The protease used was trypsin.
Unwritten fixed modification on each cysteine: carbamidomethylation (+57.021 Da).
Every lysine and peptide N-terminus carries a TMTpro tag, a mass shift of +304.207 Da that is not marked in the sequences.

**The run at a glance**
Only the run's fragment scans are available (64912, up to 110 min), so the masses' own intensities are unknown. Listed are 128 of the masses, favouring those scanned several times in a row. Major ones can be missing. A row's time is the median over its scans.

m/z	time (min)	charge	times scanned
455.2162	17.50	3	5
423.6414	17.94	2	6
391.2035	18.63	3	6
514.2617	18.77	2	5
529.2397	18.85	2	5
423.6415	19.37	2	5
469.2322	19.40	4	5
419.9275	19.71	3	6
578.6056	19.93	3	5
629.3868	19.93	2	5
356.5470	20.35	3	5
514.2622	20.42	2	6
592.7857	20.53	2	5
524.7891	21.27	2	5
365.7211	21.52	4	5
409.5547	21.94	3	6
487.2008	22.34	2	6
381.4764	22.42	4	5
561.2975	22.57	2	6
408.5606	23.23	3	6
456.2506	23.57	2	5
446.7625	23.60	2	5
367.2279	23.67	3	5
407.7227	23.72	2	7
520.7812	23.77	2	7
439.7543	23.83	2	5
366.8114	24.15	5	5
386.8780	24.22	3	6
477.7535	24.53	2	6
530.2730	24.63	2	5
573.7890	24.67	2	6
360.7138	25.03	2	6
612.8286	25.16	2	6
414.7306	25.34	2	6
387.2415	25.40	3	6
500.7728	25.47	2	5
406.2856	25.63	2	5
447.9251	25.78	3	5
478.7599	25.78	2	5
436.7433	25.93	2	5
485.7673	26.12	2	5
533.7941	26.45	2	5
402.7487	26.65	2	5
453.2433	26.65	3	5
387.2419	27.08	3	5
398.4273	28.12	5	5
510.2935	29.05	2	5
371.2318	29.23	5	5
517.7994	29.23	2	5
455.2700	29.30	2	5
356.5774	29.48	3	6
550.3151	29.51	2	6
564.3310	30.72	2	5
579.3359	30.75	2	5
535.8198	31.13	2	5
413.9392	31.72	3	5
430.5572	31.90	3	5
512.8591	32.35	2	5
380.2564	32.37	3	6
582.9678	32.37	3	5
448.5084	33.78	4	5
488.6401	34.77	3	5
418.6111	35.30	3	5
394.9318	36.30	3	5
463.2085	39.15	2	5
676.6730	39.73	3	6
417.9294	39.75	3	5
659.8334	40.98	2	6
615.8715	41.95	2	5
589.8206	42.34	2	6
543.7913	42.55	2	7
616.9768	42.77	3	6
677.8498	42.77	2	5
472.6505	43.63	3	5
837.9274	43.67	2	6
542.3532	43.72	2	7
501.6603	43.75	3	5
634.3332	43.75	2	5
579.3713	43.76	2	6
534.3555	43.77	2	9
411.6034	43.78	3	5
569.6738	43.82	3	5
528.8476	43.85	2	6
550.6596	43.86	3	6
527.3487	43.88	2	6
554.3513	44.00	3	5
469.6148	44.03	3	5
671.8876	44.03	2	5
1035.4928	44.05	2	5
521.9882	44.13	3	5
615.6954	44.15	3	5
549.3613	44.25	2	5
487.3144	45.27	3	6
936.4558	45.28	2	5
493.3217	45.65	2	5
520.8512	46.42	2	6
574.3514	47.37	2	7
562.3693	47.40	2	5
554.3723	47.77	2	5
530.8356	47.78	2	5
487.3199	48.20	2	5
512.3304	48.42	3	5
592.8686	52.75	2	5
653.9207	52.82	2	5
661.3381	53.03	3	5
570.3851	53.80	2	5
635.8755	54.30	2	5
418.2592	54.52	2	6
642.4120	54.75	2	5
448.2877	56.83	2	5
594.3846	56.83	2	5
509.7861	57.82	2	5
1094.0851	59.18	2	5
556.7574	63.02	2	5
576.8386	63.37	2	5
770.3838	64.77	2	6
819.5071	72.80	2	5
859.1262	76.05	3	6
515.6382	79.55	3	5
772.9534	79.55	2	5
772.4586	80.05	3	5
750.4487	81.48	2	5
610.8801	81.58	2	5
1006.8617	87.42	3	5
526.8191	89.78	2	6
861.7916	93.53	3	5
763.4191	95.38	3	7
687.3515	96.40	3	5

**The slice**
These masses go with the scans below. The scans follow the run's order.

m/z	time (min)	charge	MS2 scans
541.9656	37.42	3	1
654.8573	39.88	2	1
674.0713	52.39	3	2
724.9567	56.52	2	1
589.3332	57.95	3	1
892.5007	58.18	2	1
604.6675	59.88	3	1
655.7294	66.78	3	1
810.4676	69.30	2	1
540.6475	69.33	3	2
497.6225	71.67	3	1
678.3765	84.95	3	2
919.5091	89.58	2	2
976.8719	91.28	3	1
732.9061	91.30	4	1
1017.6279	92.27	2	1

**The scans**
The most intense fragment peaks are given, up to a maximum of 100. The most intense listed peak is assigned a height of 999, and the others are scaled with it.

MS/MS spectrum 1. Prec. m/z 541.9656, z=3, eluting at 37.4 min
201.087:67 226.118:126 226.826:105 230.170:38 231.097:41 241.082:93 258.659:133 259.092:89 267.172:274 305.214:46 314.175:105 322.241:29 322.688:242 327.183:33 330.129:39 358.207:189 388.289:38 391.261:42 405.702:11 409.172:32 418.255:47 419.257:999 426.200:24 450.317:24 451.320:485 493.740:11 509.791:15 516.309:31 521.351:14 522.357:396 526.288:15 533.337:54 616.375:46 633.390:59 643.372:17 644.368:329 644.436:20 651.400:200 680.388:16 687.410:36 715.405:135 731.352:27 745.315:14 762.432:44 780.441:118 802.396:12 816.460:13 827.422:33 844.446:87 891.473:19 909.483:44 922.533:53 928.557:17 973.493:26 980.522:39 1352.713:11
Peak assignments:
* 451.320 = y1 +K
* 522.357 = y2 +A
* 651.400 = y3 +E
* 780.441 = y4 +E
* 909.483 = y5 +E
* 980.522 = y6 +A
* 419.257 = b1 +N
* 516.309 = b2 +P
* 644.368 = b3 +Q
* 715.405 = b4 +A
* 844.446 = b5 +E
* 973.493 = b6 +E
* 633.390 = y3-H2O
* 762.432 = y4-H2O
* 891.473 = y5-H2O
* 827.422 = b5-NH3
* 391.261 = a1
* 616.375 = a3
* 687.410 = a4
* 201.087 = AE internal
* 226.118 = PQ internal
* 231.097 = EE-CO internal
* 241.082 = EE-H2O internal
* 259.092 = EE internal
* 330.129 = AEE internal
* 426.200 = PQAE internal
* 305.214 = cleaved tag
Putative IDs: {"NPQAEEEAK": "99%"}

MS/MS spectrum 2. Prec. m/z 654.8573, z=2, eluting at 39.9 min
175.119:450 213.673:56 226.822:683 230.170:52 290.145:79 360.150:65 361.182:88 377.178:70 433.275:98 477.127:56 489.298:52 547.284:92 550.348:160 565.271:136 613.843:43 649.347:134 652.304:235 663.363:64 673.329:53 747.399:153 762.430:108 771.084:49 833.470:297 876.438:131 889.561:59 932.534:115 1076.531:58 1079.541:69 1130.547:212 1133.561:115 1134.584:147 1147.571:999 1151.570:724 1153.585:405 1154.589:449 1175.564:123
Peak assignments:
* 175.119 = y1 +R
* 290.145 = y2 +D
* 377.178 = y3 +S
* 547.284 = y5 +AV
* 747.399 = y7 +SL
* 876.438 = y8 +E
* 433.275 = b1 +Q
* 649.347 = b3 +ES
* 762.430 = b4 +L
* 833.470 = b5 +A
* 932.534 = b6 +V
* 1134.584 = b8 +SD
* 360.150 = y3-NH3
Putative IDs: {"QESLAVSDR": "99%"}

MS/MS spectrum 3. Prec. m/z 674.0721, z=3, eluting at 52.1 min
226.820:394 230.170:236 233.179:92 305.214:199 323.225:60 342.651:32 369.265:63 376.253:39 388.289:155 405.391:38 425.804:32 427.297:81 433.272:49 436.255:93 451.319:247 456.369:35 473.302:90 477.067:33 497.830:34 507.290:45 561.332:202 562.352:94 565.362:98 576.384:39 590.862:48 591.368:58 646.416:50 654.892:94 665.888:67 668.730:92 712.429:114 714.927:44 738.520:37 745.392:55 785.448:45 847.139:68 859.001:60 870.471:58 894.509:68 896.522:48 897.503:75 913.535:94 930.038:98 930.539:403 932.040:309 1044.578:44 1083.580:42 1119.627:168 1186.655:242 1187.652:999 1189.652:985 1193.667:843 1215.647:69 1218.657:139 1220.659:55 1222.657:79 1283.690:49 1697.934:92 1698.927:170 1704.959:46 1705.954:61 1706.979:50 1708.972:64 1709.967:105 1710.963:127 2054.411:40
Peak assignments:
* 451.319 = y1 +K
* 565.362 = y2 +N
* 712.429 = y3 +F
* 897.503 = y5 +GQ
* 1083.580 = y7 +GE
* 1283.690 = y9 +LS
* 369.265 = b1++ +K
* 425.804 = b2++ +L
* 497.830 = b4++ +SG
* 562.352 = b5++ +E
* 590.862 = b6++ +G
* 654.892 = b7++ +Q
* 785.448 = b9++ +FN
* 305.214 = cleaved tag
* 591.368 = b6++ 13C
Putative IDs: {"KLSGEGQFNK": "90%"}

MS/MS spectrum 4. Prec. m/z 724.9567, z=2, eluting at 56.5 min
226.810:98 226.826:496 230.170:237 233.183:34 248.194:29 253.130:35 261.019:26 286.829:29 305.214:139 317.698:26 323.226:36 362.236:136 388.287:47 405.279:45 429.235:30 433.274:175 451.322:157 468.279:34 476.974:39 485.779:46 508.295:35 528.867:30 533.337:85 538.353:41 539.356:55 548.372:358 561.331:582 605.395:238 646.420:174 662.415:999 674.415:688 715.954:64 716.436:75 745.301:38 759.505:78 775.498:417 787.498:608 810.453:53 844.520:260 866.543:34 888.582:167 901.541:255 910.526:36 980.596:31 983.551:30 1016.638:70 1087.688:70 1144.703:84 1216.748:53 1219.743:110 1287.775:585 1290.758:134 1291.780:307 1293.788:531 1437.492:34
Peak assignments:
* 451.322 = y1 +K
* 548.372 = y2 +P
* 605.395 = y3 +G
* 662.415 = y4 +G
* 775.498 = y5 +I
* 888.582 = y6 +L
* 1016.638 = y7 +Q
* 1087.688 = y8 +A
* 362.236 = b1 +G
* 433.274 = b2 +A
* 561.331 = b3 +Q
* 674.415 = b4 +L
* 787.498 = b5 +I
* 844.520 = b6 +G
* 901.541 = b7 +G
* 405.279 = a2
* 533.337 = a3
* 646.420 = a4
* 759.505 = a5
* 715.954 = precursor-H2O++
* 305.214 = cleaved tag
Putative IDs: {"GAQLIGGPK": "99%"}

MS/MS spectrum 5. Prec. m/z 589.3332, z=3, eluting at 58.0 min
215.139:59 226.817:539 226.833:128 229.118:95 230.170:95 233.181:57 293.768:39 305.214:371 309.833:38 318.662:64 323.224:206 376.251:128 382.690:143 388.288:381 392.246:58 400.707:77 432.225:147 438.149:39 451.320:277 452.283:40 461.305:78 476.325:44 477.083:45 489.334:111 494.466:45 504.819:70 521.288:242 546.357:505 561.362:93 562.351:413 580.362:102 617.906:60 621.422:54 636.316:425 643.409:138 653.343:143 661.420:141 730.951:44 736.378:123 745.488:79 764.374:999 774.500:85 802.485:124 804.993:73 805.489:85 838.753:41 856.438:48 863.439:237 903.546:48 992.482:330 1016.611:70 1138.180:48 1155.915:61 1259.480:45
Peak assignments:
* 451.320 = y1 +K
* 562.351 = y2 +E[Dehydrated]
* 661.420 = y3 +V
* 774.500 = y4 +L
* 903.546 = y5 +E
* 392.246 = b1 +S
* 521.288 = b2 +E
* 636.316 = b3 +D
* 764.374 = b4 +Q
* 863.439 = b5 +V
* 992.482 = b6 +E
* 643.409 = y3-H2O
* 736.378 = a4
* 229.118 = VE internal
* 305.214 = cleaved tag
Putative IDs: {"SEDQVELVE[Dehydrated]K": "90%"}

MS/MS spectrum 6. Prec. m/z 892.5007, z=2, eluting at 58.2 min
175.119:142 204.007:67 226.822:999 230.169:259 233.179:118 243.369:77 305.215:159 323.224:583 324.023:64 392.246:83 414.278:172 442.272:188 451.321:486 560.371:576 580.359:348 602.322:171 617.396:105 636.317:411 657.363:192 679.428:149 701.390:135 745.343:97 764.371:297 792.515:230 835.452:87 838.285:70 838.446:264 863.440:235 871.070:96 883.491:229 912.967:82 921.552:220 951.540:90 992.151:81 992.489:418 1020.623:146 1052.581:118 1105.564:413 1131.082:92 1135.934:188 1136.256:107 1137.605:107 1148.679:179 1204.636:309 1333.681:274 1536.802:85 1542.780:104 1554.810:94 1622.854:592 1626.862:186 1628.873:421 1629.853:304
Against scan 5, the neutral mass is about 18.01 Da heavier. The peaks in common include that scan's b1, b3, b4, b5, b6 and y1. Moved by the same mass: that scan's y2 to 580.359, y3 to 679.428, y4 to 792.515, y5 to 921.552.
Peak assignments:
* 451.321 = y1 +K
* 580.359 = y2 +E
* 679.428 = y3 +V
* 792.515 = y4 +L
* 921.552 = y5 +E
* 1020.623 = y6 +V
* 1148.679 = y7 +Q
* 392.246 = b1 +S
* 636.317 = b3 +ED
* 764.371 = b4 +Q
* 863.440 = b5 +V
* 992.489 = b6 +E
* 1105.564 = b7 +L
* 1204.636 = b8 +V
* 1333.681 = b9 +E
* 883.491 = precursor-H2O++
* 305.215 = cleaved tag
Putative IDs: {"SEDQVELVEK": "99%"}

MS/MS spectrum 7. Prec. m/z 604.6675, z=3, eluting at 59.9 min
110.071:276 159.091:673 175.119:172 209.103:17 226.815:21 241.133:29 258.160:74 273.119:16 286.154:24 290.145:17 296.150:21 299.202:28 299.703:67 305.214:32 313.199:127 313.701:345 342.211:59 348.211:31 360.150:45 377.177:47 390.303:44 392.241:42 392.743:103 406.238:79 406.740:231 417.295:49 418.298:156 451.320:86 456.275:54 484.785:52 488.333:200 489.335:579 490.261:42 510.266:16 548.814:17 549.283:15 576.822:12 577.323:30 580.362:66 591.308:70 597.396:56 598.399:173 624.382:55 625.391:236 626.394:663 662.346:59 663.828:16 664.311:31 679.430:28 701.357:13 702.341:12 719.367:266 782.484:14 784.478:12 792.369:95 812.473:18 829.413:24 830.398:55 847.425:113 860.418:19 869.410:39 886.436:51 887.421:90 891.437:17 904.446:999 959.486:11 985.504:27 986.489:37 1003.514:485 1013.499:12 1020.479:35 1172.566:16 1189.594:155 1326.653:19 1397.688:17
Peak assignments:
* 451.320 = y1 +K
* 580.362 = y2 +E
* 679.430 = y3 +V
* 549.283 = b2 +S[Formyl]E
* 664.311 = b3 +D
* 792.369 = b4 +Q
* 891.437 = b5 +V
* 1020.479 = b6 +E
* 305.214 = cleaved tag
Putative IDs: {"S[Formyl]EDQVELVEK": "30%"}

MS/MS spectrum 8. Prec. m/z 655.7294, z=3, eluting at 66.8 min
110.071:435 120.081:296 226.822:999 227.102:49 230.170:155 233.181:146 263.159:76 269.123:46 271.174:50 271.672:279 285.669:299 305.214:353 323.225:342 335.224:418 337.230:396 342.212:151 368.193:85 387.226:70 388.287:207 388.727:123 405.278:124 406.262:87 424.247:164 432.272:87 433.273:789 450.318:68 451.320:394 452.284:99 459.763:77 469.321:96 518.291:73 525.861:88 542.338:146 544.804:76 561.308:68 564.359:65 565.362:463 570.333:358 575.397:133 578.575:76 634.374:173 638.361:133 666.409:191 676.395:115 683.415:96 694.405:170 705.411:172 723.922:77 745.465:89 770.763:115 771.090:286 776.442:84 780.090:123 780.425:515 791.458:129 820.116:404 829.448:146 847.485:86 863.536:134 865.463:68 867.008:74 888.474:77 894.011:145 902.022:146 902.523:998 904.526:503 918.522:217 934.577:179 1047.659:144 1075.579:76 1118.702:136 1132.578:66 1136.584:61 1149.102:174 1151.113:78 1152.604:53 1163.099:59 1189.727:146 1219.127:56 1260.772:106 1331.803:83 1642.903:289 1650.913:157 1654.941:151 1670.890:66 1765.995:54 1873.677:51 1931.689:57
Peak assignments:
* 863.536 = y5
* 432.272 = y5++
* 934.577 = y6 +A
* 1047.659 = y7 +L
* 1118.702 = y8 +A
* 1189.727 = y9 +A
* 1260.772 = y10 +A
* 1331.803 = y11 +A
* 666.409 = y11++
* 723.922 = y12++ +D
* 406.262 = b1 +T
* 634.374 = b3 +LD
* 705.411 = b4 +A
* 776.442 = b5 +A
* 847.485 = b6 +A
* 918.522 = b7 +A
* 305.214 = cleaved tag
Putative IDs: {"TLDAAAALAAANKR": "90%"}

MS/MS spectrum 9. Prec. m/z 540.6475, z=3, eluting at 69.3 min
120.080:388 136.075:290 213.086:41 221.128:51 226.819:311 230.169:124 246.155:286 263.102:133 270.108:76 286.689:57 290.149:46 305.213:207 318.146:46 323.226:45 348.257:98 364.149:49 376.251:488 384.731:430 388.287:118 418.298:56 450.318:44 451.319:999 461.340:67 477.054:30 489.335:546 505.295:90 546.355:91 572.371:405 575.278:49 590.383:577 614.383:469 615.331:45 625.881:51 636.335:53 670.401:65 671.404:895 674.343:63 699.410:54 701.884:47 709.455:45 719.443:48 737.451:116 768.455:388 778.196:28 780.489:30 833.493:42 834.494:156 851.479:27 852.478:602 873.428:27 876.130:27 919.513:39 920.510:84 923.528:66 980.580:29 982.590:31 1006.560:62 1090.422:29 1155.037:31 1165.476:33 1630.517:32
Peak assignments:
* 451.319 = y1 +K
* 614.383 = y2 +Y
* 671.404 = y3 +G
* 768.455 = y4 +P
* 384.731 = y4++
* 376.251 = b1 +A
* 489.335 = b2 +I
* 590.383 = b3 +T
* 737.451 = b4 +F
* 852.478 = b5 +D
* 1006.560 = b7 +PG
* 572.371 = b3-H2O
* 719.443 = b4-H2O
* 348.257 = a1
* 461.340 = a2
* 709.455 = a4
* 213.086 = DP internal
* 263.102 = FD internal
* 270.108 = DPG internal
* 318.146 = PGY internal
* 364.149 = TFD internal
* 120.080 = F immonium
* 136.075 = Y immonium
* 305.213 = cleaved tag
Putative IDs: {"AITFDPGYK": "99%"}

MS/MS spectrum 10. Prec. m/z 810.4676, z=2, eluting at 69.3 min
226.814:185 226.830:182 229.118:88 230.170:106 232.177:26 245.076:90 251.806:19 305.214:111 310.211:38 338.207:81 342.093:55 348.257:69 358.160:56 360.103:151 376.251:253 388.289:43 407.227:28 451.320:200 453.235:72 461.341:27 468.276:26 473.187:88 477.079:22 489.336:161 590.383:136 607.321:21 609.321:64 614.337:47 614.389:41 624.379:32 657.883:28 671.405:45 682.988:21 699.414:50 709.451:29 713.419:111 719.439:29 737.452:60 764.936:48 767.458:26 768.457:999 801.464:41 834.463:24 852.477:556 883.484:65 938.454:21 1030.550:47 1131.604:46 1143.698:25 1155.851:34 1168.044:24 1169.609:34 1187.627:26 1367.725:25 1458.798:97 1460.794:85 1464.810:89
Same neutral mass as scan 9, at another charge and at about the same time. Shared peaks include scan 9's b2, b3, b4, b5, y1, y2, y3 and y4.
Peak assignments:
* 451.320 = y1 +K
* 614.389 = y2 +Y
* 671.405 = y3 +G
* 768.457 = y4 +P
* 883.484 = y5 +D
* 1030.550 = y6 +F
* 1131.604 = y7 +T
* 376.251 = b1 +A
* 489.336 = b2 +I
* 590.383 = b3 +T
* 737.452 = b4 +F
* 852.477 = b5 +D
* 1169.609 = b8 +PGY
* 614.337 = y8-NH3++
* 719.439 = b4-H2O
* 834.463 = b5-H2O
* 348.257 = a1
* 461.341 = a2
* 801.464 = precursor-H2O++
* 305.214 = cleaved tag
Putative IDs: {"AITFDPGYK": "99%"}

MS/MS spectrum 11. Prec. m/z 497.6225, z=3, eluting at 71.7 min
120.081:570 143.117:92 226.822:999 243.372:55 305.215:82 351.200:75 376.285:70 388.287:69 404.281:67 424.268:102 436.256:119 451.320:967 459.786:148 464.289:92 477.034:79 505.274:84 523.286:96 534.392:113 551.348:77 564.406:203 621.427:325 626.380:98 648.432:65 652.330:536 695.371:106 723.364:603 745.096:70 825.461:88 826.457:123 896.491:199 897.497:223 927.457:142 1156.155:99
Peak assignments:
* 451.320 = y1 +K
* 564.406 = y2 +L
* 621.427 = y3 +G
* 436.256 = b1 +M
* 523.286 = b2 +S
* 652.330 = b3 +E
* 723.364 = b4 +A
* 927.457 = b6 +FG
* 505.274 = b2-H2O
* 695.371 = a4
* 120.081 = F immonium
* 305.215 = cleaved tag
Putative IDs: {"MSEAFGLK": "99%"}

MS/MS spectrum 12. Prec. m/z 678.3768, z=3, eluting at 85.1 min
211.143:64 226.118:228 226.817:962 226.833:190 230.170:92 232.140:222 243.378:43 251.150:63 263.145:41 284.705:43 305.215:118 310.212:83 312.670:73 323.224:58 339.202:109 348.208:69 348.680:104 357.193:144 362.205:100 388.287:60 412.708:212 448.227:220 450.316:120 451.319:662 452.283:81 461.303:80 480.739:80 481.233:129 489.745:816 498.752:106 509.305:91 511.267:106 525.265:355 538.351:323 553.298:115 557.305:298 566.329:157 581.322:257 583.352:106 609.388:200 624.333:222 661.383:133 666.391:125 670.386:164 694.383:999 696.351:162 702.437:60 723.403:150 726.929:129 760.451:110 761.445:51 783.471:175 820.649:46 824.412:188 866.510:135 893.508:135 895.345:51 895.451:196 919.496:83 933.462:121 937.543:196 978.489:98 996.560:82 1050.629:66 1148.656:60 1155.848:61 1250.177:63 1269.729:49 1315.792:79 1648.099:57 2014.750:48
Peak assignments:
* 232.140 = y2 +GR
* 557.305 = y5 +PLD
* 670.386 = y6 +L
* 783.471 = y7 +I
* 509.305 = b2 +GF
* 566.329 = b3 +G
* 694.383 = b4 +Q
* 919.496 = b6 +PQ
* 866.510 = y8-CH4SO
* 937.543 = y9-CH4SO
* 1050.629 = y10-CH4SO
* 666.391 = a4
* 305.215 = cleaved tag
Putative IDs: {"GFGQPQLAM[Oxidation]ILPLDGR": "99%"}
Looks chimeric with: TM[Oxidation]AVVAPLVLHLPAEEIASK/4 at m/z 679.15, with y1 451.319, y2 538.351, b2 553.298, y3 609.388, b3 624.333, b4 723.403, b6 893.508, b10 1315.792

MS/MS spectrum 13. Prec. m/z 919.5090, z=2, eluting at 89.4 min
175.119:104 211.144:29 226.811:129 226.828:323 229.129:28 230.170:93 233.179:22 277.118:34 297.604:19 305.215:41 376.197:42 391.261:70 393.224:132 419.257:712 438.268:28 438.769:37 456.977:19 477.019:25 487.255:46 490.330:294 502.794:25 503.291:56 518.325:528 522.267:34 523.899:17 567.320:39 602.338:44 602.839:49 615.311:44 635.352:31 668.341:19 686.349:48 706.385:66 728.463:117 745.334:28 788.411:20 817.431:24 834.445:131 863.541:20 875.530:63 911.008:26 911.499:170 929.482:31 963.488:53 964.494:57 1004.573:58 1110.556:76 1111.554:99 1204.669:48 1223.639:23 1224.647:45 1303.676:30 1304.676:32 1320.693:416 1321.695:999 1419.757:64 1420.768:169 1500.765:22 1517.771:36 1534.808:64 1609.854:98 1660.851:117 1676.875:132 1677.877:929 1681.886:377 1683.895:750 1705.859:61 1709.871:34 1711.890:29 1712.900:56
Peak assignments:
* 175.119 = y1 +R
* 393.224 = y3 +FA
* 522.267 = y4 +E
* 635.352 = y5 +L
* 706.385 = y6 +A
* 834.445 = y7 +Q
* 963.488 = y8 +E
* 1110.556 = y9 +F
* 1223.639 = y10 +L
* 1320.693 = y11 +P
* 1419.757 = y12 +V
* 419.257 = b1 +N
* 518.325 = b2 +V
* 728.463 = b4 +PL
* 875.530 = b5 +F
* 1004.573 = b6 +E
* 229.129 = y2-NH3
* 376.197 = y3-NH3
* 1303.676 = y11-NH3
* 391.261 = a1
* 490.330 = a2
* 487.255 = PLFE internal
* 615.311 = PLFEQ internal
* 686.349 = PLFEQA internal
* 305.215 = cleaved tag
* 964.494 = y8 13C
* 1111.554 = y9 13C
* 1304.676 = y11-NH3 13C
Putative IDs: {"NVPLFEQALEFAR": "99%"}

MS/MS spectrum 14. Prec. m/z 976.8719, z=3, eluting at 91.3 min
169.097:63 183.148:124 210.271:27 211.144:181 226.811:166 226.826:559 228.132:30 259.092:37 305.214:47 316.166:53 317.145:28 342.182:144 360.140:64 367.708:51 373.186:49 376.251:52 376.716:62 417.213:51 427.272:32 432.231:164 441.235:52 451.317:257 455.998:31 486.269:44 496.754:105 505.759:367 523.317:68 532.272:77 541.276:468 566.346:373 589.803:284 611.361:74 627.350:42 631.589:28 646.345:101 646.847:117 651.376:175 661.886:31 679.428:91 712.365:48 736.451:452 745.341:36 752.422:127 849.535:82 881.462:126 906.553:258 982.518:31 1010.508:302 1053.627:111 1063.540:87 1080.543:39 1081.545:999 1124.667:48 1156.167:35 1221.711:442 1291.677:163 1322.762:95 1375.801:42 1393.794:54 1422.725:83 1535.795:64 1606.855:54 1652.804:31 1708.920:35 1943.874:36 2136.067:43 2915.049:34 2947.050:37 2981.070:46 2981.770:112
Peak assignments:
* 451.317 = y1 +K
* 566.346 = y2 +D
* 679.428 = y3 +I
* 736.451 = y4 +G
* 849.535 = y5 +L
* 906.553 = y6 +G
* 1053.627 = y7 +F
* 1124.667 = y8 +A
* 1221.711 = y9 +P
* 611.361 = y9++
* 1322.762 = y10 +T
* 661.886 = y10++
* 1393.794 = y11 +A
* 376.251 = b1 +A
* 523.317 = b2 +F
* 651.376 = b3 +Q
* 752.422 = b4 +T
* 881.462 = b5 +E
* 1010.508 = b6 +E
* 1081.545 = b7 +A
* 1291.677 = b9 +PL
* 1422.725 = b10 +M
* 1535.795 = b11 +I
* 1606.855 = b12 +A
* 1375.801 = y11-H2O
* 1063.540 = b7-H2O
* 982.518 = a6
* 169.097 = AP internal
* 183.148 = PL-CO internal
* 211.144 = PL internal
* 228.132 = GLG internal
* 259.092 = EE internal
* 316.166 = MIA internal
* 342.182 = PLM internal
* 360.140 = TEE internal
* 373.186 = PAFG internal
* 417.213 = MIAT internal
* 486.269 = PAFGL internal
* 627.350 = PLMIAT internal
* 305.214 = cleaved tag
Putative IDs: {"AFQTEEAPLMIATPAFGLGIDK": "99%"}

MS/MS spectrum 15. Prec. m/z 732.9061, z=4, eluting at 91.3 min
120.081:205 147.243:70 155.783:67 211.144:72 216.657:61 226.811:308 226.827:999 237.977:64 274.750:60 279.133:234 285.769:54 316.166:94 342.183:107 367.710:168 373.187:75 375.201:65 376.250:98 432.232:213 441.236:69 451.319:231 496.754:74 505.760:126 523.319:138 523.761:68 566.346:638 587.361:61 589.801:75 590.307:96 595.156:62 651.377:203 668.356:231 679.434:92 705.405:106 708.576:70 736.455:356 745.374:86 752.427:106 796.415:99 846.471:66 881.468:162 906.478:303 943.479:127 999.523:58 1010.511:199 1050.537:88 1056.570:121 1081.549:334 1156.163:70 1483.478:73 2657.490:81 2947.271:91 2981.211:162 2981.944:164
The same neutral mass as scan 14, at another charge and at about the same time. The peaks in common include scan 14's b4, b5, b6, b7, y1, y2, y3 and y4.
Peak assignments:
* 451.319 = y1 +K
* 566.346 = y2 +D
* 679.434 = y3 +I
* 736.455 = y4 +G
* 376.250 = b1 +A
* 523.319 = b2 +F
* 651.377 = b3 +Q
* 752.427 = b4 +T
* 881.468 = b5 +E
* 1010.511 = b6 +E
* 1081.549 = b7 +A
* 316.166 = MIA internal
* 342.183 = PLM internal
* 373.187 = PAFG internal
* 375.201 = FGLG internal
* 120.081 = F immonium
Putative IDs: {"AFQTEEAPLMIATPAFGLGIDK": "99%"}

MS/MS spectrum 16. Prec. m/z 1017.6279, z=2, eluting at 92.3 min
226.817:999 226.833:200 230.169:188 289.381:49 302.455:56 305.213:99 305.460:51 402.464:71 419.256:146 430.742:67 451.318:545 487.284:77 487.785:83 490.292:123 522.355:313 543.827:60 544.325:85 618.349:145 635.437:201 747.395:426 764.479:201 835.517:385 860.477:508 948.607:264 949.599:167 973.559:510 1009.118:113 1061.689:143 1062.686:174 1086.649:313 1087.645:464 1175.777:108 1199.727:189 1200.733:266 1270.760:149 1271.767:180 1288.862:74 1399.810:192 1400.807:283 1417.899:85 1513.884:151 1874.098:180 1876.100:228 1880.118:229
Peak assignments:
* 451.318 = y1 +K
* 522.355 = y2 +A
* 635.437 = y3 +L
* 764.479 = y4 +E
* 835.517 = y5 +A
* 948.607 = y6 +L
* 1061.689 = y7 +L
* 419.256 = b2 +GG
* 490.292 = b3 +A
* 618.349 = b4 +Q
* 747.395 = b5 +E
* 860.477 = b6 +L
* 973.559 = b7 +L
* 1086.649 = b8 +L
* 1199.727 = b9 +L
* 1270.760 = b10 +A
* 1399.810 = b11 +E
* 1009.118 = precursor-NH3++
* 305.213 = cleaved tag
* 1062.686 = y7 13C
* 1200.733 = b9 13C
* 1271.767 = b10 13C
* 1400.807 = b11 13C
Putative IDs: {"GGAQELLLLAELAK": "99%"}

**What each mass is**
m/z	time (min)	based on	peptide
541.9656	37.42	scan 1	NPQAEEEAK
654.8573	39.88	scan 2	QESLAVSDR
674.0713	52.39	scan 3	KLSGEGQFNK
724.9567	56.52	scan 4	GAQLIGGPK
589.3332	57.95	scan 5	SEDQVELVE[Dehydrated]K
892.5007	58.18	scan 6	SEDQVELVEK
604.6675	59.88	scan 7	S[Formyl]EDQVELVEK (only a guess)
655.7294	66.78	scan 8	TLDAAAALAAANKR
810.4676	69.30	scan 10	AITFDPGYK
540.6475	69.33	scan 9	AITFDPGYK
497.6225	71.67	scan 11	MSEAFGLK
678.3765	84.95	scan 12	GFGQPQLAM[Oxidation]ILPLDGR
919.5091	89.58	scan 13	NVPLFEQALEFAR
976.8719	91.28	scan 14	AFQTEEAPLMIATPAFGLGIDK
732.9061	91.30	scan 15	AFQTEEAPLMIATPAFGLGIDK
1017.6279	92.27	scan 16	GGAQELLLLAELAK